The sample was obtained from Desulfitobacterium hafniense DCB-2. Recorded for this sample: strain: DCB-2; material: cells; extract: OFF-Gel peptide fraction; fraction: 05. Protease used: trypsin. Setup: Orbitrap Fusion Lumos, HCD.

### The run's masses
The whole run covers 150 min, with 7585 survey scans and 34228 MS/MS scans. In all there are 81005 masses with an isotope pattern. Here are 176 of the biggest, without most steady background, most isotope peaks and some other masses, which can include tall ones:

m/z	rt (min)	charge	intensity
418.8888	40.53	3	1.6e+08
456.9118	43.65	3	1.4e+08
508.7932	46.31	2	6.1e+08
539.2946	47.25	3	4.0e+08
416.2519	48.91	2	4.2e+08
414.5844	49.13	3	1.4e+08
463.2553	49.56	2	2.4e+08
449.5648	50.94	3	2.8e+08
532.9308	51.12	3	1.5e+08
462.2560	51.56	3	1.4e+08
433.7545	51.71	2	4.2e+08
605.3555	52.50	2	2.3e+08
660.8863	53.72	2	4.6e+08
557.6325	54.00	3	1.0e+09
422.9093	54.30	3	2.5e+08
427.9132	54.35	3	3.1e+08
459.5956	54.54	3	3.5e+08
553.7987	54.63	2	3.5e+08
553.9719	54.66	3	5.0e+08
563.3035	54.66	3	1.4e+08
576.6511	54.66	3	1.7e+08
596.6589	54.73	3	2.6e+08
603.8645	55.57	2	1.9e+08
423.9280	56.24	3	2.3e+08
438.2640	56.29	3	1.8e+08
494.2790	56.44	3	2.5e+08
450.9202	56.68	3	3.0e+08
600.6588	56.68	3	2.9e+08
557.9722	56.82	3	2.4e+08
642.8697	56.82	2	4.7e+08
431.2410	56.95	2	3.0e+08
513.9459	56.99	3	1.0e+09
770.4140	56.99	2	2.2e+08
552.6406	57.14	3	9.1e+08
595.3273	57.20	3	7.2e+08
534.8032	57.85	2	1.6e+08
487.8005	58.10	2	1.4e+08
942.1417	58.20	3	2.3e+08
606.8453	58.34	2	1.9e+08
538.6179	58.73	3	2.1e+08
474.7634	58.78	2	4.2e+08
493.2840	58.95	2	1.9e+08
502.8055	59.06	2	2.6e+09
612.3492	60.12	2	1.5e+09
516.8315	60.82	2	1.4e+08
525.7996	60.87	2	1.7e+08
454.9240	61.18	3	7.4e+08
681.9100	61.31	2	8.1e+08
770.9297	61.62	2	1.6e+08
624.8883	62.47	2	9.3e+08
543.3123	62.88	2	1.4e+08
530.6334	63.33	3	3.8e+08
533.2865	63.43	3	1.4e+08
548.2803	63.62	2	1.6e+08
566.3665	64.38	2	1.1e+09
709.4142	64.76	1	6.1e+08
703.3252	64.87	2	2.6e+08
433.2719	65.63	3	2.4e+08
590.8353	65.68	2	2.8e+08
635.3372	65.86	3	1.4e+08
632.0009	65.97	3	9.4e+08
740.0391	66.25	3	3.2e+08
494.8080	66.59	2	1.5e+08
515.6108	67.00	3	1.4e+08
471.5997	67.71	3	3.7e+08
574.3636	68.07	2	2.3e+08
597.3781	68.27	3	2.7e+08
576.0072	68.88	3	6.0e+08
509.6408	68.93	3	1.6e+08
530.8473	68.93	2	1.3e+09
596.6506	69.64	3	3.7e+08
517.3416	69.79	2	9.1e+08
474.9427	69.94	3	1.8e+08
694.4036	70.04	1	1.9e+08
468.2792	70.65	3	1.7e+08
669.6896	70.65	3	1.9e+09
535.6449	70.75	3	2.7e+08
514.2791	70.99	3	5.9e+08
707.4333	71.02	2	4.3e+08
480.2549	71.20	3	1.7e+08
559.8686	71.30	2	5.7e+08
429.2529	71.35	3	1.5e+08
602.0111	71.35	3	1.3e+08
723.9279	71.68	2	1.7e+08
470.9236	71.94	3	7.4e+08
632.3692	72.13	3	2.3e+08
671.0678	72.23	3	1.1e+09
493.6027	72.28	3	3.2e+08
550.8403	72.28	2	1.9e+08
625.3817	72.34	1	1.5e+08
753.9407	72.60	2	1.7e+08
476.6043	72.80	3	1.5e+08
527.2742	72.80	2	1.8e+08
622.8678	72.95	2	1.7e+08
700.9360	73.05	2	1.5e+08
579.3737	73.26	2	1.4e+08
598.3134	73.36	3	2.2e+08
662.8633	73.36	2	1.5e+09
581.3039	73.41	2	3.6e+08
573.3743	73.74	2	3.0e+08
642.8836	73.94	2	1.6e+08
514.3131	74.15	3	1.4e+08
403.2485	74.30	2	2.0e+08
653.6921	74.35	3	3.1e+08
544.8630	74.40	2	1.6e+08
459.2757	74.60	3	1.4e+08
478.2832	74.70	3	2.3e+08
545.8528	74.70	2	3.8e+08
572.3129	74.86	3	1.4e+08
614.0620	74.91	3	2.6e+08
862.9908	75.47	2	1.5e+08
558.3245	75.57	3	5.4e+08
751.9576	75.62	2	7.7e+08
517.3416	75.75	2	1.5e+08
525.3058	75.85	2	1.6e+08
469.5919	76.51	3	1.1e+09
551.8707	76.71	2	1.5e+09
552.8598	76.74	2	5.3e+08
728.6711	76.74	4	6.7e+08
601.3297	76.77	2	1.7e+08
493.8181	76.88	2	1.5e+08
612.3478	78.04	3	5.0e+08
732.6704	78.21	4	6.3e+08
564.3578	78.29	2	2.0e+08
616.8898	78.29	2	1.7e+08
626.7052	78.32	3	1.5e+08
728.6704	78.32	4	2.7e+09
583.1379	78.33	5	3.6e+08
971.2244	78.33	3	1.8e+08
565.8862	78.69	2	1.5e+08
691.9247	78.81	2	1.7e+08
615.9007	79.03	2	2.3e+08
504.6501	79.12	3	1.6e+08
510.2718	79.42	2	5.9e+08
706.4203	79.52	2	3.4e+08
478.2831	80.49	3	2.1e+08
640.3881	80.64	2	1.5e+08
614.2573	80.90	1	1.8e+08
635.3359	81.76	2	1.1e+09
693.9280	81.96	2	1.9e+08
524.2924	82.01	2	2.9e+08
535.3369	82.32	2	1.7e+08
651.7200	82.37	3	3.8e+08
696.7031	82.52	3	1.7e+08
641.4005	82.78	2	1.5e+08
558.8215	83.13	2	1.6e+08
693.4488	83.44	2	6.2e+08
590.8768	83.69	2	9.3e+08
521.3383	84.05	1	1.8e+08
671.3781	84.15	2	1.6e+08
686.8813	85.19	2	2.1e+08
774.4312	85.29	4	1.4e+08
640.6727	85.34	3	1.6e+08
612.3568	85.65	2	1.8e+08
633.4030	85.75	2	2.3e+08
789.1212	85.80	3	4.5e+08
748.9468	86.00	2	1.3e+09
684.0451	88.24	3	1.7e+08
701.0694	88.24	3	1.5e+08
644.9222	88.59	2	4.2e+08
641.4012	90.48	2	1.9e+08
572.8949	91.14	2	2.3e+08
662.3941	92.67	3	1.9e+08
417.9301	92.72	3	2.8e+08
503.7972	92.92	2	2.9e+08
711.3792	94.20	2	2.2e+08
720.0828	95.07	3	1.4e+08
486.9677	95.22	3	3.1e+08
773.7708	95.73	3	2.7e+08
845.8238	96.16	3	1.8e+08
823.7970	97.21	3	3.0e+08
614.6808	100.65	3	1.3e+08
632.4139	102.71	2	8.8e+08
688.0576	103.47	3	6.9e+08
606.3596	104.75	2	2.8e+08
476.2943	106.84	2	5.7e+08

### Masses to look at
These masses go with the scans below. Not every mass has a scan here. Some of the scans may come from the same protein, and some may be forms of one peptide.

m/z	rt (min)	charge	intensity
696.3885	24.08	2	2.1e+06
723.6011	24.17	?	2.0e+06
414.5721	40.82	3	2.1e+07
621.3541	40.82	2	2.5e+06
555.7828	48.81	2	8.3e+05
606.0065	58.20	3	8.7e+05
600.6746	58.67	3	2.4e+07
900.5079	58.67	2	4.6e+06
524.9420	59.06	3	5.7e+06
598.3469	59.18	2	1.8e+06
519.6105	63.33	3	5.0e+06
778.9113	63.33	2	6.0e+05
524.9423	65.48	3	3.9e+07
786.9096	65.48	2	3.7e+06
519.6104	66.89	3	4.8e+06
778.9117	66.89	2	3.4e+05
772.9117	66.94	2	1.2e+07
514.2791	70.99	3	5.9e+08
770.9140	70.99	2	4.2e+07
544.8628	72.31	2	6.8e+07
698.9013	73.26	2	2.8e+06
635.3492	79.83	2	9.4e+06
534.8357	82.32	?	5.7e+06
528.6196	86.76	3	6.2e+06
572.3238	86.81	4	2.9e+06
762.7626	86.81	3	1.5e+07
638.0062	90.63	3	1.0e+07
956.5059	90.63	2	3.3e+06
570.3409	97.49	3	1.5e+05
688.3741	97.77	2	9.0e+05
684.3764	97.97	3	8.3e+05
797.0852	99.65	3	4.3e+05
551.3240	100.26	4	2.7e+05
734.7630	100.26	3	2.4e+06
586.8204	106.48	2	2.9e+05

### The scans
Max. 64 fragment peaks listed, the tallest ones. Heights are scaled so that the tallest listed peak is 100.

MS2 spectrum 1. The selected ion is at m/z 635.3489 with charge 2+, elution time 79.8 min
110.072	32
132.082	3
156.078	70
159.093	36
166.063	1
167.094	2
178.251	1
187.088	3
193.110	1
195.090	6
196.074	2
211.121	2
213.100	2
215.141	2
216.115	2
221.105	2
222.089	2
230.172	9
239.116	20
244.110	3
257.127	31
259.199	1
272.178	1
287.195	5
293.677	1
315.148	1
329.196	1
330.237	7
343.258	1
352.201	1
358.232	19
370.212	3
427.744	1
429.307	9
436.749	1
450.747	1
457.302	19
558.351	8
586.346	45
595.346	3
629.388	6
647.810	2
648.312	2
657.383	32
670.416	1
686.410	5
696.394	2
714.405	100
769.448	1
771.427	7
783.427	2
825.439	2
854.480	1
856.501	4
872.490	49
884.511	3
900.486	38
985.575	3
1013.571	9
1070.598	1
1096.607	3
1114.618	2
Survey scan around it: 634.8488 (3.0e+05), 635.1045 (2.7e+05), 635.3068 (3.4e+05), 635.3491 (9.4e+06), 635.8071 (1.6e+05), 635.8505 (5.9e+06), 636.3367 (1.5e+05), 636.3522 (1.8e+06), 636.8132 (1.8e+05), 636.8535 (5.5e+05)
Best match: (tmt)-GAVEAGWITH
Match probability: 99%
Other contenders: none
Ion assignments:
| m/z | ion |
|---|---|
| 714.405 | b(6) |
| 156.078 | y(1) |
| 872.490 | a(7) |
| 586.346 | b(4) |
| 900.486 | b(7) |
| 159.093 | imm. W |
| 110.072 | imm. H |
| 657.383 | b(5) |
| 257.127 | y(2) |
| 239.116 | y(2)-H2O |
| 457.302 | b(3) |
| 358.232 | b(2) |
| 230.172 | tag ion |
| 429.307 | a(3) |
| 1013.571 | b(8) |
| 558.351 | a(4) |
| 330.237 | a(2) |
| 629.388 | a(5) |
| 287.195 | b(1) |
| 686.410 | a(6) |
| 244.110 | int(GW) |
| 985.575 | a(8) |
| 370.212 | y(3) |
| 1096.607 | b(9)-H2O |
| 696.394 | b(6)-H2O |
| 216.115 | int(GW-CO) |
| 1114.618 | b(9) |
| 215.141 | int(IT) |
| 259.199 | a(1) |
| 352.201 | y(3)-H2O |
| 315.148 | int(AGW) |

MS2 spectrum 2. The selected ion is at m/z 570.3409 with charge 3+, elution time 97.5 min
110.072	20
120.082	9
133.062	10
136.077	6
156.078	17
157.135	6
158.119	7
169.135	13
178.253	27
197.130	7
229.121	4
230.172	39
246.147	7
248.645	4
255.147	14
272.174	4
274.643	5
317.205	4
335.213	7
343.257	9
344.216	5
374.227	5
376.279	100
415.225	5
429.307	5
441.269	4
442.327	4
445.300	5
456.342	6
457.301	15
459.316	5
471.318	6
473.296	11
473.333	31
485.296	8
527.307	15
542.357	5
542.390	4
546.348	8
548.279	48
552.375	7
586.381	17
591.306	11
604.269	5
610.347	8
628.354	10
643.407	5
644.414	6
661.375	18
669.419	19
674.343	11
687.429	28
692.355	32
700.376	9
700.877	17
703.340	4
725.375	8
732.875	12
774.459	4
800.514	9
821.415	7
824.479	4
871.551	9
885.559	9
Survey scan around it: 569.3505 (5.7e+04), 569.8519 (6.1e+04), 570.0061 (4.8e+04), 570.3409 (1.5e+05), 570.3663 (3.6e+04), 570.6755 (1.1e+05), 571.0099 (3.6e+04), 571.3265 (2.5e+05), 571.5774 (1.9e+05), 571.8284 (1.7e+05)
Best match: (tmt)-SGVLTLALDSM(ox)K(tmt)
Match probability: 90%
Other contenders: (tmt)-SGVLTLAIDSM(ox)K(tmt) (prob. 5%)
These differ only by I and L, which have the same mass.
Ion assignments (first sequence):
| m/z | ion |
|---|---|
| 376.279 | y(1) |
| 230.172 | tag ion |
| 687.429 | b(5) |
| 669.419 | b(5)-H2O |
| 661.375 | y(4)-CH4SO |
| 586.381 | b(4) |
| 473.296 | b(3) |
| 871.551 | b(7) |
| 800.514 | b(6) |
| 610.347 | y(3) |
| 546.348 | y(3)-CH4SO |
| 725.375 | y(4) |
| 374.227 | b(2) |
| 445.300 | a(3) |
| 459.316 | y(2)-CH4SO |
| 317.205 | b(1) |
| 774.459 | y(5)-CH4SO |

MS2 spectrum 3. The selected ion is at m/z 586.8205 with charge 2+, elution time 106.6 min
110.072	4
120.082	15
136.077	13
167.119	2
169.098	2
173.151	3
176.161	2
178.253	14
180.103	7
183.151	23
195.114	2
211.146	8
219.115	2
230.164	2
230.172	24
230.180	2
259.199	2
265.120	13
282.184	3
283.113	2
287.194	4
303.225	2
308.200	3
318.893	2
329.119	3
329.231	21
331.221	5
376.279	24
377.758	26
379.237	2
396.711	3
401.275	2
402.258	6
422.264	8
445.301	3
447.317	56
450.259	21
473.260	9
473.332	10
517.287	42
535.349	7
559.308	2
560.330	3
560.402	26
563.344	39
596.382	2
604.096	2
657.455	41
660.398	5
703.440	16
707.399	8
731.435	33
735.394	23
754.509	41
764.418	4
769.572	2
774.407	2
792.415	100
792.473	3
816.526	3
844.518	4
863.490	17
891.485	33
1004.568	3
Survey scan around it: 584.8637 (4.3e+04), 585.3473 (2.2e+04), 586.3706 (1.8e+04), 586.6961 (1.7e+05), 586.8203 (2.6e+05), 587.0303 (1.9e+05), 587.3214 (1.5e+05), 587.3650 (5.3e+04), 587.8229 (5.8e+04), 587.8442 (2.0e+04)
Best match: (tmt)-GYLPALM(ox)Y
Match probability: 99%
Other contenders: none
Ion assignments:
| m/z | ion |
|---|---|
| 563.344 | b(3) |
| 731.435 | b(5) |
| 230.172 | tag ion |
| 450.259 | b(2) |
| 703.440 | a(5) |
| 265.120 | y(2)-CH4SO |
| 136.077 | imm. Y |
| 422.264 | a(2) |
| 535.349 | a(3) |
| 660.398 | b(4) |
| 287.194 | b(1) |
| 844.518 | b(6) |
| 329.119 | y(2) |
| 816.526 | a(6) |
| 259.199 | a(1) |

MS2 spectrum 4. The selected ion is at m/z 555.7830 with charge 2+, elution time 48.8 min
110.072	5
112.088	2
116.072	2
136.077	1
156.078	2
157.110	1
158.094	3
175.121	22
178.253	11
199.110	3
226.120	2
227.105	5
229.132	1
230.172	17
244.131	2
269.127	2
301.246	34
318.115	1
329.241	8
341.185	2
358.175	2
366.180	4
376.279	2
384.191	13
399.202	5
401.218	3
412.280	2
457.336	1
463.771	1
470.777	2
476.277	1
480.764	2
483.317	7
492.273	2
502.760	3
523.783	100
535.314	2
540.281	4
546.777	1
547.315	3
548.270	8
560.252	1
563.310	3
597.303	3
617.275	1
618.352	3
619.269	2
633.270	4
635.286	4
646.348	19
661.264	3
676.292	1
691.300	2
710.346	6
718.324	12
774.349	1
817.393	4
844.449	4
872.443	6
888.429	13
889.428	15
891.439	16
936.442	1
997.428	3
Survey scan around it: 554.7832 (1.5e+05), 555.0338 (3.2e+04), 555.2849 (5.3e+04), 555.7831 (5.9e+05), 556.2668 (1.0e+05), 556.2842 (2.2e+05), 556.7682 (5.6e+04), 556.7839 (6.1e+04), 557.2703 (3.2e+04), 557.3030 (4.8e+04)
Best match: (tmt)-VM(ox)AM(diox)PER
Match probability: 90%
Other contenders: none
Ion assignments:
| m/z | ion |
|---|---|
| 523.783 | p-CH4SO(2+) |
| 301.246 | a(1) |
| 175.121 | y(1) |
| 646.348 | b(4)-CH4SO |
| 230.172 | tag ion |
| 384.191 | y(3)-NH3 |
| 718.324 | y(6)-CH4SO |
| 329.241 | b(1) |
| 483.317 | b(3)-CH4SO |
| 872.443 | b(6)-CH4SO |
| 710.346 | b(4) |
| 635.286 | y(5) |
| 158.094 | y(1)-NH3 |
| 401.218 | y(3) |
| 547.315 | b(3) |
| 412.280 | b(2)-CH4SO |
| 112.088 | imm. R-NH3 |
| 936.442 | b(6) |
| 546.777 | p-H2O(2+) |
| 617.275 | y(5)-H2O |
| 476.277 | b(2) |
| 157.110 | y(1)-H2O |

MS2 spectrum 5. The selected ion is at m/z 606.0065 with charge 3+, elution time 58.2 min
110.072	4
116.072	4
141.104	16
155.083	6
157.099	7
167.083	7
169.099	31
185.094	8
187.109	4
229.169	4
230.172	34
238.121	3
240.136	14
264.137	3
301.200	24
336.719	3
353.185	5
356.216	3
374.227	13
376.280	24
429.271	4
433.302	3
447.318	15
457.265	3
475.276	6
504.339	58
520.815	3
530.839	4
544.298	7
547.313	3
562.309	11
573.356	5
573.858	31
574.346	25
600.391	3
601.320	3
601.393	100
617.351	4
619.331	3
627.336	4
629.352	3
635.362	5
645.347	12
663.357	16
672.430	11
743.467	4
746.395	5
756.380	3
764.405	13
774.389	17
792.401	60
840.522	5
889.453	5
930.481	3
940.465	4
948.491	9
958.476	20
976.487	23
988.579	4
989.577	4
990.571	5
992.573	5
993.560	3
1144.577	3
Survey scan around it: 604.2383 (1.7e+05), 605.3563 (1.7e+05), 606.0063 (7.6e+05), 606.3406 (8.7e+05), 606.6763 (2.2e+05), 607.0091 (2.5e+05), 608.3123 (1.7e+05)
Best match: unknown

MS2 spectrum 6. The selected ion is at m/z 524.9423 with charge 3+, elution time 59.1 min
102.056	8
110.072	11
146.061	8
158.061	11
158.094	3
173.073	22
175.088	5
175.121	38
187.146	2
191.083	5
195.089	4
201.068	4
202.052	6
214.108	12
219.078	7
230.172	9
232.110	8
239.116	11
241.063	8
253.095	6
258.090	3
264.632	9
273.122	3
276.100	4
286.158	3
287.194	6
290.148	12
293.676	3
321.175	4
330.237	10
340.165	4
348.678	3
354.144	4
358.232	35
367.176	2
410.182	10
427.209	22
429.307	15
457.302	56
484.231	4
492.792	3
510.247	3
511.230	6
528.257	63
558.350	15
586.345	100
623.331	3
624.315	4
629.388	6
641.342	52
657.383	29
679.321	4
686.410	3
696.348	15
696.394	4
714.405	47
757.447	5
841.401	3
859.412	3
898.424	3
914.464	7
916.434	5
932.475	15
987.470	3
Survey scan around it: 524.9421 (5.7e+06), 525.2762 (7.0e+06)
Compared with scan 1, the neutral mass is about 303.12 Da heavier. Shared peaks include that scan's b(1), b(2), b(3), b(4), b(5) and b(6).
Best match: (tmt)-GAVEAGW(diox)ITHDR
Match probability: 90%
Other contenders: none
Ion assignments:
| m/z | ion |
|---|---|
| 586.345 | b(4) |
| 528.257 | y(4) |
| 457.302 | b(3) |
| 641.342 | y(5) |
| 714.405 | b(6) |
| 175.121 | y(1) |
| 358.232 | b(2) |
| 657.383 | b(5) |
| 427.209 | y(3) |
| 558.350 | a(4) |
| 429.307 | a(3) |
| 932.475 | b(7) |
| 290.148 | y(2) |
| 214.108 | y(3)(2+) |
| 110.072 | imm. H |
| 239.116 | int(TH) |
| 330.237 | a(2) |
| 410.182 | y(3)-NH3 |
| 264.632 | y(4)(2+) |
| 230.172 | tag ion |
| 102.056 | imm. E |
| 914.464 | b(7)-H2O |
| 629.388 | a(5) |
| 287.194 | b(1) |
| 253.095 | int(HD) |
| 511.230 | y(4)-NH3 |
| 916.434 | y(7) |
| 276.100 | int(GW(diox)) |
| 624.315 | y(5)-NH3 |
| 321.175 | y(5)(2+) |
| 354.144 | int(THD) |
| 696.394 | b(6)-H2O |
| 859.412 | y(6) |
| 841.401 | y(6)-H2O |
| 898.424 | y(7)-H2O |
| 686.410 | a(6) |
| 623.331 | y(5)-H2O |
| 273.122 | y(2)-NH3 |
| 510.247 | y(4)-H2O |
| 158.094 | y(1)-NH3 |
| 987.470 | y(8) |

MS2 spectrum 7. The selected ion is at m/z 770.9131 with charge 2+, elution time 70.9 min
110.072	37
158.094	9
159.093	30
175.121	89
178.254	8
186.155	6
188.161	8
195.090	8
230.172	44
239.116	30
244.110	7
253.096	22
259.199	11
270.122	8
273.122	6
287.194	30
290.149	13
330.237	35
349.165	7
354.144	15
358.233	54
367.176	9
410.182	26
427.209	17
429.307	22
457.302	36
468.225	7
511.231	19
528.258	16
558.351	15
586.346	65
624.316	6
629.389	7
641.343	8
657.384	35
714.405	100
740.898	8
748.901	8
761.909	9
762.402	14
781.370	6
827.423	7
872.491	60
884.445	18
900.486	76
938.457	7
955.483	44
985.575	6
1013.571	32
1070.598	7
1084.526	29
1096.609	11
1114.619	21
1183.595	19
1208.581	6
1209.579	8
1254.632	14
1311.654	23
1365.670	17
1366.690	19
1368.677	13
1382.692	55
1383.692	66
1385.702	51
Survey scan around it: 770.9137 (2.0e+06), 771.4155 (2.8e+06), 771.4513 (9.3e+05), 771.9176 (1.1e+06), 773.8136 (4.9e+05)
Relative to scan 6, the neutral mass is about 31.99 Da lighter. Recurring here: that scan's b(4), b(5), b(6), y(1), y(2), y(3), y(4) and y(5). Moved by the same mass: scan 6's b(7) to 900.486, y(6) to 827.423, y(7) to 884.445, y(8) to 955.483.
Best match: (tmt)-GAVEAGWITHDR
Match probability: 99%
Other contenders: none
Ion assignments:
| m/z | ion |
|---|---|
| 714.405 | b(6) |
| 175.121 | y(1) |
| 900.486 | b(7) |
| 586.346 | b(4) |
| 872.491 | a(7) |
| 358.233 | b(2) |
| 230.172 | tag ion |
| 955.483 | y(8) |
| 110.072 | imm. H |
| 457.302 | b(3) |
| 330.237 | a(2) |
| 657.384 | b(5) |
| 1013.571 | b(8) |
| 159.093 | imm. W |
| 239.116 | int(TH) |
| 287.194 | b(1) |
| 1084.526 | y(9) |
| 410.182 | y(3)-NH3 |
| 253.096 | int(HD) |
| 429.307 | a(3) |
| 1114.619 | b(9) |
| 511.231 | y(4)-NH3 |
| 1183.595 | y(10) |
| 884.445 | y(7) |
| 427.209 | y(3) |
| 528.258 | y(4) |
| 354.144 | int(THD) |
| 558.351 | a(4) |
| 1254.632 | y(11) |
| 762.402 | p-NH3(2+) |
| 290.149 | y(2) |
| 1096.609 | b(9)-H2O |
| 259.199 | a(1) |
| 158.094 | y(1)-NH3 |
| 761.909 | p-H2O(2+) |
| 641.343 | y(5) |
| 244.110 | int(GW) |
| 827.423 | y(6) |
| 938.457 | y(8)-NH3 |
| 629.389 | a(5) |
| 273.122 | y(2)-NH3 |
| 624.316 | y(5)-NH3 |
| 985.575 | a(8) |

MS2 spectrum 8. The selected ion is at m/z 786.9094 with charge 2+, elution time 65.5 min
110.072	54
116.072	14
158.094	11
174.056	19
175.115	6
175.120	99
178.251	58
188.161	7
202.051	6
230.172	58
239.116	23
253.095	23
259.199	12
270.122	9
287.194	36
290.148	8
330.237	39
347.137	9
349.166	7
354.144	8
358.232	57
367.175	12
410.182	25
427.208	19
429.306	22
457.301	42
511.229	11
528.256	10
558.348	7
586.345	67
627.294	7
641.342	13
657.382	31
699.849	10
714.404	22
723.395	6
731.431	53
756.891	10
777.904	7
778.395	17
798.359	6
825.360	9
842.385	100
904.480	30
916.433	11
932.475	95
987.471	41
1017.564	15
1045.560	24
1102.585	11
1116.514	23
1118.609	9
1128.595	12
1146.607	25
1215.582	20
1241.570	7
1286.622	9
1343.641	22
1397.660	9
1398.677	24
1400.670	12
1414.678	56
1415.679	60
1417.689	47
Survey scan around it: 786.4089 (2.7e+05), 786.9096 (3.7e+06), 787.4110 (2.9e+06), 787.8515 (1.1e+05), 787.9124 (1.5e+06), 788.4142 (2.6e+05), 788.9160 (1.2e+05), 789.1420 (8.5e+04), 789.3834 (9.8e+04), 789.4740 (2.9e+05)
The same neutral mass as scan 6, at another charge, but 6 min later. The peaks in common include scan 6's b(7), y(1), y(2), y(3), y(4), y(5), y(7) and y(8).
Best match: (tmt)-GAVEAGW(diox)ITHDR
Match probability: 90%
Other contenders: none
Ion assignments:
| m/z | ion |
|---|---|
| 842.385 | y(6)-NH3 |
| 175.120 | y(1) |
| 932.475 | b(7) |
| 586.345 | b(4) |
| 230.172 | tag ion |
| 358.232 | b(2) |
| 110.072 | imm. H |
| 457.301 | b(3) |
| 987.471 | y(8) |
| 330.237 | a(2) |
| 287.194 | b(1) |
| 657.382 | b(5) |
| 904.480 | a(7) |
| 410.182 | y(3)-NH3 |
| 1146.607 | b(9) |
| 1045.560 | b(8) |
| 239.116 | int(TH) |
| 1116.514 | y(9) |
| 253.095 | int(HD) |
| 429.306 | a(3) |
| 714.404 | b(6) |
| 1215.582 | y(10) |
| 427.208 | y(3) |
| 778.395 | p-NH3(2+) |
| 1017.564 | a(8) |
| 641.342 | y(5) |
| 259.199 | a(1) |
| 1128.595 | b(9)-H2O |
| 511.229 | y(4)-NH3 |
| 916.433 | y(7) |
| 158.094 | y(1)-NH3 |
| 528.256 | y(4) |
| 699.849 | b(11)(2+) |
| 347.137 | int(AGW(diox)) |
| 1286.622 | y(11) |
| 1118.609 | a(9) |
| 290.148 | y(2) |
| 354.144 | int(THD) |
| 558.348 | a(4) |
| 777.904 | p-H2O(2+) |

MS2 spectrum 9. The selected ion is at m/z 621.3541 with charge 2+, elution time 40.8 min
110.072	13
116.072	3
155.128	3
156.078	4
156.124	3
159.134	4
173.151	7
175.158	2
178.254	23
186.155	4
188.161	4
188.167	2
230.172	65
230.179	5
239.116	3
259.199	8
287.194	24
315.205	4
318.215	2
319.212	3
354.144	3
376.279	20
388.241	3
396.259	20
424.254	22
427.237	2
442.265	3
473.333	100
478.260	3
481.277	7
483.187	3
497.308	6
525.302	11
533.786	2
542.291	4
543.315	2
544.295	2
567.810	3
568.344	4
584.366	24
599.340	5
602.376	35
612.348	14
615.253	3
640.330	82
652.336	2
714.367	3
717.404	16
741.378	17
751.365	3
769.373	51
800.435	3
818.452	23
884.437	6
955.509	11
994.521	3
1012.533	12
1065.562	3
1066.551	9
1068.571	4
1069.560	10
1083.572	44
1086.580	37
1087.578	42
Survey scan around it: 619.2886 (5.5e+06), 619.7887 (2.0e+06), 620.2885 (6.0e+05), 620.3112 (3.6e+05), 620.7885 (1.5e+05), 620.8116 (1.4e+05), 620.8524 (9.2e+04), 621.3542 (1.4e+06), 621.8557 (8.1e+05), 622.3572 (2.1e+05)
Best match: (tmt)-GHTDEPK(tmt)
Match probability: 99%
Other contenders: none
Ion assignments:
| m/z | ion |
|---|---|
| 473.333 | y(2) |
| 640.330 | b(4) |
| 230.172 | tag ion |
| 769.373 | b(5) |
| 602.376 | y(3) |
| 287.194 | b(1) |
| 584.366 | y(3)-H2O |
| 818.452 | y(5) |
| 424.254 | b(2) |
| 376.279 | y(1) |
| 396.259 | a(2) |
| 741.378 | a(5) |
| 717.404 | y(4) |
| 612.348 | p-H2O(2+) |
| 110.072 | imm. H |
| 955.509 | y(6) |
| 525.302 | b(3) |
| 259.199 | a(1) |
| 497.308 | a(3) |
| 478.260 | y(6)(2+) |
| 751.365 | b(5)-H2O |
| 239.116 | int(HT) |
| 483.187 | int(HTDE) |
| 800.435 | y(5)-H2O |
| 354.144 | int(HTD) |

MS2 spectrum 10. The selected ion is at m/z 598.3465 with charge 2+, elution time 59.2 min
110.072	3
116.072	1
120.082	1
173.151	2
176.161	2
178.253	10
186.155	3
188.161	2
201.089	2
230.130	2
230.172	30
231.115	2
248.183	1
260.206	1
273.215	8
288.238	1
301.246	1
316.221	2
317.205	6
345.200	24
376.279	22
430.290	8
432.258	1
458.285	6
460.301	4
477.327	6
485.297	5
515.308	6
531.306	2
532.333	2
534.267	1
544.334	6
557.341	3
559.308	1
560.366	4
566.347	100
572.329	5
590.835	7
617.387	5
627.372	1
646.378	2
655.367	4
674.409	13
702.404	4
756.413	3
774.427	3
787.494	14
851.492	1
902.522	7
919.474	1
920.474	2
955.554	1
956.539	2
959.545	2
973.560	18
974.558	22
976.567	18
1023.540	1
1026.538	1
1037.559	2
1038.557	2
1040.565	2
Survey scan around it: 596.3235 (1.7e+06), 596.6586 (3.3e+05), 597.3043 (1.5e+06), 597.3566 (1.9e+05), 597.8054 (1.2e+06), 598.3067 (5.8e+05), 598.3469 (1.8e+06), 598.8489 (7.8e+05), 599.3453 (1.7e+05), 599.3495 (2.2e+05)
Best match: (tmt)-DLGGM(ox)TK(tmt)
Match probability: 99%
Other contenders: none
Ion assignments:
| m/z | ion |
|---|---|
| 566.347 | p-CH4SO(2+) |
| 230.172 | tag ion |
| 345.200 | b(1) |
| 376.279 | y(1) |
| 787.494 | y(6)-CH4SO |
| 674.409 | y(5)-CH4SO |
| 430.290 | a(2) |
| 458.285 | b(2) |
| 317.205 | a(1) |
| 544.334 | a(4) |
| 515.308 | b(3) |
| 477.327 | y(2) |
| 617.387 | y(4)-CH4SO |
| 572.329 | b(4) |
| 460.301 | y(2)-NH3 |
| 655.367 | b(5)-CH4SO |
| 560.366 | y(3)-CH4SO |
| 756.413 | b(6)-CH4SO |
| 851.492 | y(6) |

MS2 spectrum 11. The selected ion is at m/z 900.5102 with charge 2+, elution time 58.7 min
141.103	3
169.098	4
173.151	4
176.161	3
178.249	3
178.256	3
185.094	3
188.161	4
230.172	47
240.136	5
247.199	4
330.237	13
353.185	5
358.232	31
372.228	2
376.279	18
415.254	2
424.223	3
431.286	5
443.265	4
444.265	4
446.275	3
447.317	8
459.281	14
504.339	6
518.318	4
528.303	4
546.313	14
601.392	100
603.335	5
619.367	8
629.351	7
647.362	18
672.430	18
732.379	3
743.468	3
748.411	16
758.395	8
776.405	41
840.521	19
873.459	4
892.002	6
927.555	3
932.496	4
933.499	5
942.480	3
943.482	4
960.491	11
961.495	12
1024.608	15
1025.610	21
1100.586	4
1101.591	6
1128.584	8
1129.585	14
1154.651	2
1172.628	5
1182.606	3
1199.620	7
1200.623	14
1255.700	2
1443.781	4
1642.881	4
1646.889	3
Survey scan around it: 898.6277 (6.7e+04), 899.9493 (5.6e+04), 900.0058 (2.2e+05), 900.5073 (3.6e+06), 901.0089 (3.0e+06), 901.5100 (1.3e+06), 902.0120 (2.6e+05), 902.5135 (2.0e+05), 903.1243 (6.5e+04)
Best match: (tmt)-QTSTEPSPAAPGAK(tmt)
Match probability: 99%
Other contenders: none
Ion assignments:
| m/z | ion |
|---|---|
| 601.392 | y(4) |
| 230.172 | tag ion |
| 776.405 | b(5) |
| 358.232 | b(1) |
| 840.521 | y(7) |
| 672.430 | y(5) |
| 376.279 | y(1) |
| 647.362 | b(4) |
| 748.411 | a(5) |
| 1024.608 | y(9) |
| 546.313 | b(3) |
| 459.281 | b(2) |
| 330.237 | a(1) |
| 961.495 | b(7) isotope |
| 960.491 | b(7) |
| 1128.584 | b(9) |
| 447.317 | y(2) |
| 758.395 | b(5)-H2O |
| 619.367 | a(4) |
| 1199.620 | b(10) |
| 629.351 | b(4)-H2O |
| 892.002 | p-NH3(2+) |
| 504.339 | y(3) |
| 240.136 | int(PAA) |
| 431.286 | a(2) |
| 353.185 | int(PSPA) |
| 518.318 | a(3) |
| 1100.586 | a(9) |
| 528.303 | b(3)-H2O |
| 932.496 | a(7) |
| 873.459 | b(6) |
| 169.098 | int(PA) |
| 927.555 | y(8) |
| 424.223 | int(PSPAA) |
| 185.094 | int(PS) |
| 942.480 | b(7)-H2O |
| 141.103 | int(PA-CO) |
| 743.468 | y(6) |

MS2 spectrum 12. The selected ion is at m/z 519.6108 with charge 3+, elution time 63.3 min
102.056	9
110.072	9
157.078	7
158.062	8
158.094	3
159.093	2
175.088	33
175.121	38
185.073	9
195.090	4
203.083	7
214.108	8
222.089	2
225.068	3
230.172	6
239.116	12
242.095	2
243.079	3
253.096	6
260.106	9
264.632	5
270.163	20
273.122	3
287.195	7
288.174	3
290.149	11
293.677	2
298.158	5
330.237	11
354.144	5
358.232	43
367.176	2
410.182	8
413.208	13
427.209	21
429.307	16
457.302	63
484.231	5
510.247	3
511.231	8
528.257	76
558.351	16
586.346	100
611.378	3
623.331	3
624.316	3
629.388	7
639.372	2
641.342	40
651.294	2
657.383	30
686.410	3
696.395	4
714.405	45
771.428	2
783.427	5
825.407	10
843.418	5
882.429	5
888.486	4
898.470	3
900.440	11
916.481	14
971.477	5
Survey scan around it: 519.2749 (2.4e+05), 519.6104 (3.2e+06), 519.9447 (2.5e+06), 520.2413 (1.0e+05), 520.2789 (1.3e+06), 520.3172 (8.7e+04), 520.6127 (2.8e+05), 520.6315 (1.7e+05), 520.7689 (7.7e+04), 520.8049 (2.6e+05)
Compared with scan 7, the neutral mass is about 16.00 Da heavier. Shared peaks include scan 7's b(4), b(5), b(6), y(1), y(2), y(3), y(4) and y(5). Shifted by that mass: scan 7's b(7) to 916.481, y(6) to 843.418, y(7) to 900.440, y(8) to 971.477.
Best match: (tmt)-GAVEAGW(ox)ITHDR
Match probability: 90%
Other contenders: none
Ion assignments:
| m/z | ion |
|---|---|
| 586.346 | b(4) |
| 528.257 | y(4) |
| 457.302 | b(3) |
| 714.405 | b(6) |
| 358.232 | b(2) |
| 641.342 | y(5) |
| 175.121 | y(1) |
| 657.383 | b(5) |
| 427.209 | y(3) |
| 558.351 | a(4) |
| 429.307 | a(3) |
| 916.481 | b(7) |
| 413.208 | y(6)-H2O(2+) |
| 239.116 | int(TH) |
| 290.149 | y(2) |
| 330.237 | a(2) |
| 900.440 | y(7) |
| 825.407 | y(6)-H2O |
| 110.072 | imm. H |
| 102.056 | imm. E |
| 260.106 | int(GW(ox)) |
| 410.182 | y(3)-NH3 |
| 214.108 | y(3)(2+) |
| 511.231 | y(4)-NH3 |
| 629.388 | a(5) |
| 287.195 | b(1) |
| 230.172 | tag ion |
| 253.096 | int(HD) |
| 843.418 | y(6) |
| 971.477 | y(8) |
| 354.144 | int(THD) |
| 264.632 | y(4)(2+) |
| 882.429 | y(7)-H2O |
| 888.486 | a(7) |
| 696.395 | b(6)-H2O |
| 624.316 | y(5)-NH3 |
| 686.410 | a(6) |
| 623.331 | y(5)-H2O |
| 273.122 | y(2)-NH3 |
| 510.247 | y(4)-H2O |
| 898.470 | b(7)-H2O |
| 158.094 | y(1)-NH3 |
| 639.372 | b(5)-H2O |
| 159.093 | imm. W |

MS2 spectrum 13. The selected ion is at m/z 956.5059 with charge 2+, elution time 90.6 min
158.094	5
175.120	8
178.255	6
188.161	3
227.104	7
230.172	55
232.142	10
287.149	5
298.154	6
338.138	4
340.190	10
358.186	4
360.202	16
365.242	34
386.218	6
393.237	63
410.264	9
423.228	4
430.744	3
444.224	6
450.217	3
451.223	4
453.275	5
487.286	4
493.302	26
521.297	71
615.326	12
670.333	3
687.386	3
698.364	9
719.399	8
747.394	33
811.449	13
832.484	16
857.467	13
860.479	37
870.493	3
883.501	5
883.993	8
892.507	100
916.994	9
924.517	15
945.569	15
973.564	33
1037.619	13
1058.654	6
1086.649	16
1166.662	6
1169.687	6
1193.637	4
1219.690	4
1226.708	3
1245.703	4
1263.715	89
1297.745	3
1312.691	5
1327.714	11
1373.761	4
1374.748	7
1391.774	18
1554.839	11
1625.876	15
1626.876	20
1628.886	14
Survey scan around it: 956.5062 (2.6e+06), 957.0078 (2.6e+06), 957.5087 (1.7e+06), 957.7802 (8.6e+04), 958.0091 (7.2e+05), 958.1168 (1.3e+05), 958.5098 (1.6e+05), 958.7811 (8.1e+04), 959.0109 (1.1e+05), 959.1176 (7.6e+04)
Best match: (tmt)-YQPEIILM(ox)GATAM(ox)GR
Match probability: 99%
Other contenders: none
Ion assignments:
| m/z | ion |
|---|---|
| 521.297 | b(2) |
| 393.237 | b(1) |
| 230.172 | tag ion |
| 860.479 | b(5) |
| 365.242 | a(1) |
| 973.564 | b(6) |
| 747.394 | b(4) |
| 493.302 | a(2) |
| 1086.649 | b(7) |
| 832.484 | a(5) |
| 945.569 | a(6) |
| 615.326 | y(7)-CH4SO |
| 1327.714 | y(13)-CH4SO |
| 340.190 | int(PEI) |
| 232.142 | y(2) |
| 719.399 | a(4) |
| 175.120 | y(1) |
| 386.218 | y(4)-CH4SO |
| 1169.687 | b(8)-CH4SO |
| 1058.654 | a(7) |
| 453.275 | int(PEII) |
| 158.094 | y(1)-NH3 |
| 1297.745 | b(10)-CH4SO |
| 1226.708 | b(9)-CH4SO |
| 450.217 | y(4) |

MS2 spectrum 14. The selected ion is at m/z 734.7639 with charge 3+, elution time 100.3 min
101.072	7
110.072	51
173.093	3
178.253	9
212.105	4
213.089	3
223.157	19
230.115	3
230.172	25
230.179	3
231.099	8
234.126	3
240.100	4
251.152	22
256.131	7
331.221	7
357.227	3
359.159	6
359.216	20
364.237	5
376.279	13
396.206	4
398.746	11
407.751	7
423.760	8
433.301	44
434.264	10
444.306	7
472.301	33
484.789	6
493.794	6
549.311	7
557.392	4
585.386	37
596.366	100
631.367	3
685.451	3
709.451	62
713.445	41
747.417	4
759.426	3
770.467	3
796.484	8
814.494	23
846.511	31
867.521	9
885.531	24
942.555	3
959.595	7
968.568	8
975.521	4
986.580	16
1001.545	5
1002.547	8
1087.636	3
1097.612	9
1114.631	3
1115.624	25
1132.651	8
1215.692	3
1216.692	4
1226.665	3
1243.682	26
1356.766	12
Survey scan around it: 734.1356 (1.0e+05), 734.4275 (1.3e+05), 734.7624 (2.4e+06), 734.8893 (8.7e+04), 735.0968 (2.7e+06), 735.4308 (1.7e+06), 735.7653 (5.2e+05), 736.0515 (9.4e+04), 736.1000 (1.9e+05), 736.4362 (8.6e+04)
Best match: (tmt)-EIIQTATEQLHLYGK(tmt)
Match probability: 99%
Other contenders: none
Ion assignments:
| m/z | ion |
|---|---|
| 596.366 | y(3) |
| 709.451 | y(4) |
| 110.072 | imm. H |
| 433.301 | y(2) |
| 713.445 | b(4) |
| 585.386 | b(3) |
| 472.301 | b(2) |
| 846.511 | y(5) |
| 1243.682 | b(9) |
| 230.172 | tag ion |
| 1115.624 | b(8) |
| 885.531 | b(6) |
| 814.494 | b(5) |
| 251.152 | int(LH) |
| 359.216 | b(1) |
| 223.157 | int(LH-CO) |
| 986.580 | b(7) |
| 376.279 | y(1) |
| 1356.766 | b(10) |
| 1097.612 | b(8)-H2O |
| 867.521 | b(6)-H2O |
| 796.484 | b(5)-H2O |
| 423.760 | y(5)(2+) |
| 968.568 | b(7)-H2O |
| 231.099 | int(TE) |
| 959.595 | y(6) |
| 101.072 | imm. Q |
| 331.221 | a(1) |
| 444.306 | a(2) |
| 359.159 | int(TEQ) |
| 364.237 | int(LHL) |
| 747.417 | b(11)(2+) |
| 212.105 | int(QT-H2O) |
| 1216.692 | y(8) |
| 557.392 | a(3) |
| 1087.636 | a(8) |
| 213.089 | int(TE-H2O) |
| 230.115 | int(QT) |
| 1215.692 | a(9) |
| 173.093 | int(TA) |
| 1226.665 | b(9)-NH3 |
| 685.451 | a(4) |

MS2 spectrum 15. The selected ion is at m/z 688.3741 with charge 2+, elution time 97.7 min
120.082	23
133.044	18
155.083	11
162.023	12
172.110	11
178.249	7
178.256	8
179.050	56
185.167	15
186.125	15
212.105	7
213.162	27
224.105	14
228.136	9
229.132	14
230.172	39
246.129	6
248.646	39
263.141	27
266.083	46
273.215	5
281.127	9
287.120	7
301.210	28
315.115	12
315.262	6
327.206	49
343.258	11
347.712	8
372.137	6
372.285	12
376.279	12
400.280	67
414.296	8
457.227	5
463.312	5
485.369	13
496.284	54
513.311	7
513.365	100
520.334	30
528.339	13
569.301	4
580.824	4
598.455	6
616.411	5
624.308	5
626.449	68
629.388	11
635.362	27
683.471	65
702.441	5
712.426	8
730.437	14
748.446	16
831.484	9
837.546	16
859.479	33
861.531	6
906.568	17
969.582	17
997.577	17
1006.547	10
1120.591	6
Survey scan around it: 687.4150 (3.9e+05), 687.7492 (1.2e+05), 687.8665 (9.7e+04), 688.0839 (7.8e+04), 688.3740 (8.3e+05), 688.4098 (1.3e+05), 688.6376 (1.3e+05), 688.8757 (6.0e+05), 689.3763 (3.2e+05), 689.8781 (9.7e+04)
Best match: (tmt)-AVIIGPGC(cam)ISC(cam)
Match probability: 99%
Other contenders: none
Ion assignments:
| m/z | ion |
|---|---|
| 513.365 | b(3) |
| 626.449 | b(4) |
| 400.280 | b(2) |
| 683.471 | b(5) |
| 179.050 | y(1) |
| 266.083 | y(2) |
| 230.172 | tag ion |
| 301.210 | b(1) |
| 133.044 | imm. C(cam) |
| 997.577 | b(8) |
| 969.582 | a(8) |
| 837.546 | b(7) |
| 485.369 | a(3) |
| 315.115 | int(PGC(cam)) |
| 372.285 | a(2) |
| 212.105 | int(GPG) |
| 598.455 | a(4) |
| 372.137 | int(GPGC(cam)) |
| 273.215 | a(1) |

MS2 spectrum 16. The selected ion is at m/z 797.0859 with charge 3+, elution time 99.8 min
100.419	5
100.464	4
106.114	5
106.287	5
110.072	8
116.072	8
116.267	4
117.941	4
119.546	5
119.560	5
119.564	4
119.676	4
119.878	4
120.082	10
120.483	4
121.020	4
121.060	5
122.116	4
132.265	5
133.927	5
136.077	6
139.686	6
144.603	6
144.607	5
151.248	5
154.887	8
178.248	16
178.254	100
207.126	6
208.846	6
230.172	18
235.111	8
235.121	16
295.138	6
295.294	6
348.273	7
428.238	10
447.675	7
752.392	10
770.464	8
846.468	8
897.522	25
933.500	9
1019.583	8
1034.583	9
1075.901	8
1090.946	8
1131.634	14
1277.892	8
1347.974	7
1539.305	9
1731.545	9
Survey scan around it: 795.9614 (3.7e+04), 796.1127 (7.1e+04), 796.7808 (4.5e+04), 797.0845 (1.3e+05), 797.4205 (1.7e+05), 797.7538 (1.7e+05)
Best match: (tmt)-M(ox)DLFSASFNPHQIAPLAER
Match probability: 60%
Other contenders: none
Ion assignments:
| m/z | ion |
|---|---|
| 897.522 | y(8) |
| 230.172 | tag ion |
| 1131.634 | y(10) |
| 120.082 | imm. F |
| 752.392 | b(4) |
| 428.238 | b(2)-CH4SO |
| 1034.583 | y(9) |
| 110.072 | imm. H |

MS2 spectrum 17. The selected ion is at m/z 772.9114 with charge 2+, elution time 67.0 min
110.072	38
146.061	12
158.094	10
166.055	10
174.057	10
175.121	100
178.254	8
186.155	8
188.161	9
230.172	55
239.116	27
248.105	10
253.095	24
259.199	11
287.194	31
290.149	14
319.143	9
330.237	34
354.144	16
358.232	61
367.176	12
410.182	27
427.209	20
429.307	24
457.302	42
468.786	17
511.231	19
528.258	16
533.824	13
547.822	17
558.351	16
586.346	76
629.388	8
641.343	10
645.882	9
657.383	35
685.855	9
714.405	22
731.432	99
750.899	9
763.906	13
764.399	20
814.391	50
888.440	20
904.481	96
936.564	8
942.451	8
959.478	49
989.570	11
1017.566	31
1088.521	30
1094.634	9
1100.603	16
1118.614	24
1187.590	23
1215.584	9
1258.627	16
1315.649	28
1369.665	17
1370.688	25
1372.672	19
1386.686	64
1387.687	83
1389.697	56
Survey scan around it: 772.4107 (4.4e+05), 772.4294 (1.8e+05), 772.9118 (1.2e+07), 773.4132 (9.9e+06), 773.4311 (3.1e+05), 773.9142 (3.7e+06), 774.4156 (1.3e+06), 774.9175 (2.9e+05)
Against scan 7, this peptide measures about 4.00 Da heavier. Shared peaks include scan 7's b(4), b(5), b(6), y(1), y(2), y(3), y(4) and y(5). Moved by the same mass: scan 7's b(7) to 904.481, b(8) to 1017.566, b(9) to 1118.614, y(7) to 888.440, y(8) to 959.478.
Best match: (tmt)-GAVEAGW(kyn)ITHDR
Match probability: 90%
Other contenders: none
Ion assignments:
| m/z | ion |
|---|---|
| 175.121 | y(1) |
| 904.481 | b(7) |
| 586.346 | b(4) |
| 358.232 | b(2) |
| 230.172 | tag ion |
| 814.391 | y(6)-NH3 |
| 959.478 | y(8) |
| 457.302 | b(3) |
| 110.072 | imm. H |
| 657.383 | b(5) |
| 330.237 | a(2) |
| 287.194 | b(1) |
| 1017.566 | b(8) |
| 1088.521 | y(9) |
| 410.182 | y(3)-NH3 |
| 239.116 | int(TH) |
| 253.095 | int(HD) |
| 429.307 | a(3) |
| 1118.614 | b(9) |
| 1187.590 | y(10) |
| 714.405 | b(6) |
| 888.440 | y(7) |
| 427.209 | y(3) |
| 764.399 | p-NH3(2+) |
| 511.231 | y(4)-NH3 |
| 528.258 | y(4) |
| 1258.627 | y(11) |
| 1100.603 | b(9)-H2O |
| 558.351 | a(4) |
| 354.144 | int(THD) |
| 290.149 | y(2) |
| 763.906 | p-H2O(2+) |
| 259.199 | a(1) |
| 989.570 | a(8) |
| 248.105 | int(GW(kyn)) |
| 158.094 | y(1)-NH3 |
| 641.343 | y(5) |
| 685.855 | b(11)(2+) |
| 319.143 | int(AGW(kyn)) |
| 942.451 | y(8)-NH3 |
| 629.388 | a(5) |

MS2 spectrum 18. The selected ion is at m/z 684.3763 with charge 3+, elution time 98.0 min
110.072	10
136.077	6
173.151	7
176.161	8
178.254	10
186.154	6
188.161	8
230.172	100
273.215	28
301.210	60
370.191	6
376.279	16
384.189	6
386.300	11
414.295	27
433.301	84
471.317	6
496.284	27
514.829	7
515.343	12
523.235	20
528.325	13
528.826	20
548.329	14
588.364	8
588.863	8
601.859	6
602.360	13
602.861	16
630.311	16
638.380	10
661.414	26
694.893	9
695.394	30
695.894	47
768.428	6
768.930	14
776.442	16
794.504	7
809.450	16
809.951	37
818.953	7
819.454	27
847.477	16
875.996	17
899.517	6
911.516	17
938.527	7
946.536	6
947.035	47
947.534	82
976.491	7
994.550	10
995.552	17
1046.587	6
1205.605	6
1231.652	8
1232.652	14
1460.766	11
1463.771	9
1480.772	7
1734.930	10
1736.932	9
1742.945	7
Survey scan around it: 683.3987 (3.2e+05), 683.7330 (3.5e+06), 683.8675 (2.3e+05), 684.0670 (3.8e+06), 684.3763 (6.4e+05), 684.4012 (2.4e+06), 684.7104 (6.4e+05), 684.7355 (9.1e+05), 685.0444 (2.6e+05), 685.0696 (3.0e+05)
Best match: (tmt)-NGDNHYDIVSAFIK(tmt)
Match probability: 90%
Other contenders: none
Ion assignments:
| m/z | ion |
|---|---|
| 230.172 | tag ion |
| 523.235 | b(7)(2+) |
| 376.279 | y(1) |
| 630.311 | b(4) |
| 110.072 | imm. H |
| 794.504 | y(5) |
| 768.428 | y(11)(2+) |
| 384.189 | b(5)(2+) |
| 136.077 | imm. Y |

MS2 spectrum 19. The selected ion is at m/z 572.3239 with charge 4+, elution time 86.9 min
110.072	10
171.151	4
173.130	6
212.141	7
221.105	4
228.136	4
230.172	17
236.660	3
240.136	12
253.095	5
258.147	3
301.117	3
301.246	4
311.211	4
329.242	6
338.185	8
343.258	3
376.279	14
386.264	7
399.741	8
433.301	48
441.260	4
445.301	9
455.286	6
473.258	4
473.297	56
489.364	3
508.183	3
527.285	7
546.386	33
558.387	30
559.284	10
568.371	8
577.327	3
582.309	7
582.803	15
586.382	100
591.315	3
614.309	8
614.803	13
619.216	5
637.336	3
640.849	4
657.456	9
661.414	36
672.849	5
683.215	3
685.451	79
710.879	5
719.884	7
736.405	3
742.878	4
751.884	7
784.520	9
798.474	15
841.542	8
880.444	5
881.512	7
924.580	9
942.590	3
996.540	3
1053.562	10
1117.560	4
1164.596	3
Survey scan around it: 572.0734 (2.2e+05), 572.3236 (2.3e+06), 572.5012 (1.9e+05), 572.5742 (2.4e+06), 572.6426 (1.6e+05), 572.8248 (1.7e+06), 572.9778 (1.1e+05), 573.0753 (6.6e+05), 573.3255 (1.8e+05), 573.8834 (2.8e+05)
Best match: (tmt)-VGSIVVGTVQGDM(ox)HDIGK(tmt)
Match probability: 99%
Other contenders: none
Ion assignments:
| m/z | ion |
|---|---|
| 586.382 | b(4) |
| 685.451 | b(5) |
| 473.297 | b(3) |
| 433.301 | y(2) |
| 661.414 | y(4) |
| 546.386 | y(3) |
| 558.387 | a(4) |
| 230.172 | tag ion |
| 798.474 | y(5) |
| 376.279 | y(1) |
| 614.803 | y(9)-NH3(2+) |
| 240.136 | int(GSI-H2O) |
| 1053.562 | y(8)-CH4SO |
| 110.072 | imm. H |
| 559.284 | y(8)(2+) |
| 784.520 | b(6) |
| 657.456 | a(5) |
| 924.580 | b(8)-H2O |
| 445.301 | a(3) |
| 841.542 | b(7) |
| 568.371 | b(4)-H2O |
| 399.741 | y(5)(2+) |
| 614.309 | y(9)-H2O(2+) |
| 527.285 | y(8)-CH4SO(2+) |
| 751.884 | y(12)(2+) |
| 386.264 | b(2) |
| 719.884 | y(12)-CH4SO(2+) |
| 881.512 | y(6)-CH4SO |
| 455.286 | b(3)-H2O |
| 329.242 | b(1) |
| 672.849 | y(10)(2+) |
| 253.095 | int(HD) |
| 640.849 | y(10)-CH4SO(2+) |
| 301.246 | a(1) |
| 473.258 | y(6)(2+) |
| 742.878 | y(12)-H2O(2+) |
| 1117.560 | y(8) |
| 441.260 | y(6)-CH4SO(2+) |
| 228.136 | int(VQ) |
| 942.590 | b(8) |
| 996.540 | y(7)-CH4SO |
| 258.147 | int(GSI) |
| 301.117 | int(QGD) |

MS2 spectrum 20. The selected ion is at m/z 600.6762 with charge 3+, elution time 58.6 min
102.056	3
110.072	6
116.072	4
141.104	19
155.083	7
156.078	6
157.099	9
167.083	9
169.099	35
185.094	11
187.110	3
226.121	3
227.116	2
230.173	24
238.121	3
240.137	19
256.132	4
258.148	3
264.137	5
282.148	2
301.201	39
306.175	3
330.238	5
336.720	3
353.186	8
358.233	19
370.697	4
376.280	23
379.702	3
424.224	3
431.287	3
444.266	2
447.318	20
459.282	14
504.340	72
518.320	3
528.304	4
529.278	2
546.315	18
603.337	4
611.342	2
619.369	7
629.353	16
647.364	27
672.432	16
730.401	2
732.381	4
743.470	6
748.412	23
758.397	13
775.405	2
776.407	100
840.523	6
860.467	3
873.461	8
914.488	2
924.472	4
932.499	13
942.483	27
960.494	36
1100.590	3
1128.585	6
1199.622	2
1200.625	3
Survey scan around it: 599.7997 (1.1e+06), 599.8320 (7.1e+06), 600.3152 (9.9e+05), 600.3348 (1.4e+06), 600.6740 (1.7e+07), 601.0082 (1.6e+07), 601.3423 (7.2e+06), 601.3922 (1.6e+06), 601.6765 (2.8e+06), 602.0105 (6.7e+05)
Same neutral mass as scan 11, in a different charge state and at about the same time. Recurring here: scan 11's b(9), b(10), y(1), y(2), y(3), y(5), y(6) and y(7).
Best match: (tmt)-QTSTEPSPAAPGAK(tmt)
Match probability: 99%
Other contenders: none
Ion assignments:
| m/z | ion |
|---|---|
| 776.407 | b(5) |
| 504.340 | y(3) |
| 301.201 | y(4)(2+) |
| 960.494 | b(7) |
| 169.099 | int(PA) |
| 942.483 | b(7)-H2O |
| 647.364 | b(4) |
| 230.173 | tag ion |
| 748.412 | a(5) |
| 376.280 | y(1) |
| 447.318 | y(2) |
| 240.137 | int(PAA) |
| 358.233 | b(1) |
| 141.104 | int(PA-CO) |
| 546.315 | b(3) |
| 629.353 | b(4)-H2O |
| 672.432 | y(5) |
| 459.282 | b(2) |
| 932.499 | a(7) |
| 758.397 | b(5)-H2O |
| 185.094 | int(PS) |
| 167.083 | int(PS-H2O) |
| 157.099 | int(PS-CO) |
| 873.461 | b(6) |
| 353.186 | int(PSPA) |
| 619.369 | a(4) |
| 155.083 | int(PG) |
| 840.523 | y(7) |
| 743.470 | y(6) |
| 1128.585 | b(9) |
| 330.238 | a(1) |
| 264.137 | int(PSP-H2O) |
| 528.304 | b(3)-H2O |
| 256.132 | int(SPA) |
| 336.720 | y(5)(2+) |
| 226.121 | int(APG) |
| 1100.590 | a(9) |
| 424.224 | int(PSPAA) |
| 518.320 | a(3) |
| 1200.625 | b(10) isotope |
| 431.287 | a(2) |
| 238.121 | int(SPA-H2O) |
| 102.056 | imm. E |
| 282.148 | int(PSP) |
| 1199.622 | b(10) |

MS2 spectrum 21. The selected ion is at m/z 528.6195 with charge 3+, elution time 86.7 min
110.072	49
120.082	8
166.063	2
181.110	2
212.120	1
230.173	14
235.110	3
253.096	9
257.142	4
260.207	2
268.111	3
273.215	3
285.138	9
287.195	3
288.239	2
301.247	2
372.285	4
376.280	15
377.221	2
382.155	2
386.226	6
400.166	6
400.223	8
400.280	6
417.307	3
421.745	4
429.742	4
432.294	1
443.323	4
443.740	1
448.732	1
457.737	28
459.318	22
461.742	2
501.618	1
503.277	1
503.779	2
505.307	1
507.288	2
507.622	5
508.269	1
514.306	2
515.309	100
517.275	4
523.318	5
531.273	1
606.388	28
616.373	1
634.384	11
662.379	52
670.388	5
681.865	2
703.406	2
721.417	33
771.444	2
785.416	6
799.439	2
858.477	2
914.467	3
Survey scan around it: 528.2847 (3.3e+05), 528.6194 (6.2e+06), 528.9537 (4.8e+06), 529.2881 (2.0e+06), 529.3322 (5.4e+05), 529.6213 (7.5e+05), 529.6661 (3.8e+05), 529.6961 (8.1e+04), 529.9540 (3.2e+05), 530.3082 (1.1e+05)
Best match: (tmt)-GLDFHDFM(ox)K(tmt)
Match probability: 99%
Other contenders: none
Ion assignments:
| m/z | ion |
|---|---|
| 515.309 | b(3) |
| 662.379 | b(4) |
| 110.072 | imm. H |
| 721.417 | y(4)-CH4SO |
| 457.737 | b(6)(2+) |
| 606.388 | y(3)-CH4SO |
| 459.318 | y(2)-CH4SO |
| 376.280 | y(1) |
| 230.173 | tag ion |
| 634.384 | a(4) |
| 253.096 | int(HD) |
| 285.138 | int(FH) |
| 120.082 | imm. F |
| 400.223 | b(5)(2+) |
| 400.166 | int(DFH) |
| 400.280 | b(2) |
| 785.416 | y(4) |
| 670.388 | y(3) |
| 523.318 | y(2) |
| 429.742 | y(5)-CH4SO(2+) |
| 257.142 | int(FH-CO) |
| 372.285 | a(2) |
| 287.195 | b(1) |
| 914.467 | b(6) |
| 461.742 | y(5)(2+) |
| 858.477 | y(5)-CH4SO |
| 507.288 | p-CH4SO(3+) |
| 771.444 | a(5) |
| 799.439 | b(5) |
| 531.273 | b(7)(2+) |
| 448.732 | b(6)-H2O(2+) |
| 505.307 | y(2)-H2O |

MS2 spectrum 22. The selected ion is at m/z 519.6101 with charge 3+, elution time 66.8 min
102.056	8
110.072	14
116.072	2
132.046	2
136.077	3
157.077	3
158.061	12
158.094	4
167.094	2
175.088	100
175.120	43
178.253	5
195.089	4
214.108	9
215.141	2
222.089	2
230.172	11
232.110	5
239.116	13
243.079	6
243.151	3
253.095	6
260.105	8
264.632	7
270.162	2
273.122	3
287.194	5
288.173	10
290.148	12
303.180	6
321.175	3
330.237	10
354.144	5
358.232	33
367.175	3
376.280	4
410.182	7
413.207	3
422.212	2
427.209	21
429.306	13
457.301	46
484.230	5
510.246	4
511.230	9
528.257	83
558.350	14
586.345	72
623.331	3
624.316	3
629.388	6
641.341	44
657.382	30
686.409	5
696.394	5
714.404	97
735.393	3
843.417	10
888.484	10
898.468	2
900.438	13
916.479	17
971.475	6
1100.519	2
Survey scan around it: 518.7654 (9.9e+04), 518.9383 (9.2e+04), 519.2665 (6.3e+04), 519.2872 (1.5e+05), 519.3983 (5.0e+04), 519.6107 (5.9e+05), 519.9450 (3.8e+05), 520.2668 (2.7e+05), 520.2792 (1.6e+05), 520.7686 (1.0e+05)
Same precursor as scan 12, but 3 min later. The peaks in common include that scan's y(3), y(3)(2+), y(4), y(4)(2+), y(5), y(6), y(7) and y(8).
Best match: (tmt)-GAVEAGW(ox)ITHDR
Match probability: 90%
Other contenders: none
Ion assignments:
| m/z | ion |
|---|---|
| 714.404 | b(6) |
| 528.257 | y(4) |
| 586.345 | b(4) |
| 457.301 | b(3) |
| 641.341 | y(5) |
| 175.120 | y(1) |
| 358.232 | b(2) |
| 657.382 | b(5) |
| 427.209 | y(3) |
| 916.479 | b(7) |
| 110.072 | imm. H |
| 558.350 | a(4) |
| 429.306 | a(3) |
| 239.116 | int(TH) |
| 900.438 | y(7) |
| 290.148 | y(2) |
| 230.172 | tag ion |
| 843.417 | y(6) |
| 330.237 | a(2) |
| 888.484 | a(7) |
| 214.108 | y(3)(2+) |
| 511.230 | y(4)-NH3 |
| 102.056 | imm. E |
| 260.105 | int(GW(ox)) |
| 410.182 | y(3)-NH3 |
| 264.632 | y(4)(2+) |
| 971.475 | y(8) |
| 629.388 | a(5) |
| 253.095 | int(HD) |
| 686.409 | a(6) |
| 696.394 | b(6)-H2O |
| 287.194 | b(1) |
| 232.110 | int(GW(ox)-CO) |
| 354.144 | int(THD) |
| 510.246 | y(4)-H2O |
| 158.094 | y(1)-NH3 |
| 413.207 | y(6)-H2O(2+) |
| 273.122 | y(2)-NH3 |
| 321.175 | y(5)(2+) |
| 623.331 | y(5)-H2O |
| 624.316 | y(5)-NH3 |
| 215.141 | int(IT) |
| 898.468 | b(7)-H2O |
| 1100.519 | y(9) |
| 422.212 | y(6)(2+) |

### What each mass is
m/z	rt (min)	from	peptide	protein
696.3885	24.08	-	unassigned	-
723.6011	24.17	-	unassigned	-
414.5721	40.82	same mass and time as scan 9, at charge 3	(tmt)-GHTDEPK(tmt)	rpoA
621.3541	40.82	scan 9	(tmt)-GHTDEPK(tmt)	rpoA
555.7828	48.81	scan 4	(tmt)-VM(ox)AM(diox)PER	Electron transfer flavoprotein alpha/beta-subunit (B8FX80)
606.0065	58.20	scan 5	unassigned	-
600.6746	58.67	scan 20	(tmt)-QTSTEPSPAAPGAK(tmt)	Electron transfer flavoprotein alpha/beta-subunit (B8FX80)
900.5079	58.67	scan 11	(tmt)-QTSTEPSPAAPGAK(tmt)	Electron transfer flavoprotein alpha/beta-subunit (B8FX80)
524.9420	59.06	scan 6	(tmt)-GAVEAGW(diox)ITHDR	Electron transfer flavoprotein alpha/beta-subunit (B8FX80)
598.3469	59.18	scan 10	(tmt)-DLGGM(ox)TK(tmt)	VanW family protein (B8G022)
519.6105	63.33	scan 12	(tmt)-GAVEAGW(ox)ITHDR	Electron transfer flavoprotein alpha/beta-subunit (B8FX80)
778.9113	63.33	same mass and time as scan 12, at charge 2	(tmt)-GAVEAGW(ox)ITHDR	Electron transfer flavoprotein alpha/beta-subunit (B8FX80)
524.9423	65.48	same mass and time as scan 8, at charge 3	(tmt)-GAVEAGW(diox)ITHDR	Electron transfer flavoprotein alpha/beta-subunit (B8FX80)
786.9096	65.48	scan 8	(tmt)-GAVEAGW(diox)ITHDR	Electron transfer flavoprotein alpha/beta-subunit (B8FX80)
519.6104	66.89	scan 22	(tmt)-GAVEAGW(ox)ITHDR	Electron transfer flavoprotein alpha/beta-subunit (B8FX80)
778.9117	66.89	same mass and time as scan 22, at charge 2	(tmt)-GAVEAGW(ox)ITHDR	Electron transfer flavoprotein alpha/beta-subunit (B8FX80)
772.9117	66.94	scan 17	(tmt)-GAVEAGW(kyn)ITHDR	Electron transfer flavoprotein alpha/beta-subunit (B8FX80)
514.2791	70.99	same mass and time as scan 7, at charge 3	(tmt)-GAVEAGWITHDR	Electron transfer flavoprotein alpha/beta-subunit (B8FX80)
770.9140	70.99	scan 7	(tmt)-GAVEAGWITHDR	Electron transfer flavoprotein alpha/beta-subunit (B8FX80)
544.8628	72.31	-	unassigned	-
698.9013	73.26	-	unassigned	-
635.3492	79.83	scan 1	(tmt)-GAVEAGWITH	Electron transfer flavoprotein alpha/beta-subunit (B8FX80)
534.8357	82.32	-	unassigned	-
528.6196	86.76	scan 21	(tmt)-GLDFHDFM(ox)K(tmt)	murD
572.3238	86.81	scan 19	(tmt)-VGSIVVGTVQGDM(ox)HDIGK(tmt)	a variant or close relative of Cobalamin B12-binding domain protein (B8FSB4)
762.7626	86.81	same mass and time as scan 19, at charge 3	(tmt)-VGSIVVGTVQGDM(ox)HDIGK(tmt)	a variant or close relative of Cobalamin B12-binding domain protein (B8FSB4)
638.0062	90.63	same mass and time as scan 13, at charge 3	(tmt)-YQPEIILM(ox)GATAM(ox)GR	Electron transfer flavoprotein alpha/beta-subunit (B8FX80)
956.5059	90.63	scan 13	(tmt)-YQPEIILM(ox)GATAM(ox)GR	Electron transfer flavoprotein alpha/beta-subunit (B8FX80)
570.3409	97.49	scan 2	(tmt)-SGVLTLALDSM(ox)K(tmt)	Cobalamin B12-binding domain protein (B8FSB4)
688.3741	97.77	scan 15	(tmt)-AVIIGPGC(cam)ISC(cam)	Electron transfer flavoprotein alpha/beta-subunit (B8FX80)
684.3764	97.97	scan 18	(tmt)-NGDNHYDIVSAFIK(tmt)	Replication-associated recombination protein A (B8FQR3)
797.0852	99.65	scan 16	(tmt)-M(ox)DLFSASFNPHQIAPLAER (uncertain)	Replication-associated recombination protein A (B8FQR3), if the peptide is right
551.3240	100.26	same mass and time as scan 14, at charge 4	(tmt)-EIIQTATEQLHLYGK(tmt)	Replication-associated recombination protein A (B8FQR3)
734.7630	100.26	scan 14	(tmt)-EIIQTATEQLHLYGK(tmt)	Replication-associated recombination protein A (B8FQR3)
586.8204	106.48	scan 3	(tmt)-GYLPALM(ox)Y	VanW family protein (B8G022)

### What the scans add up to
- Scans 1, 4, 6, 7, 8, 11, 12, 13, 15, 17, 20 and 22: 6 peptides of Electron transfer flavoprotein alpha/beta-subunit (Dhaf_2775, B8FX80). These scans cover residues 2-12, 68-81, 182-196, 257-263 and 338-349 of its 428 residues.
- Scans 2 and 19: 2 peptides of Cobalamin B12-binding domain protein (Dhaf_3886, B8FSB4) or of its close relatives.
- Scans 3 and 10: 2 peptides of VanW family protein (Dhaf_3060, B8G022). These scans cover residues 47-53 and 256-263 of its 373 residues.
- Scans 14 and 18: 2 peptides of Replication-associated recombination protein A (Dhaf_3583, B8FQR3). These scans cover residues 93-107 and 251-264 of its 437 residues. Scan 16 may belong here too.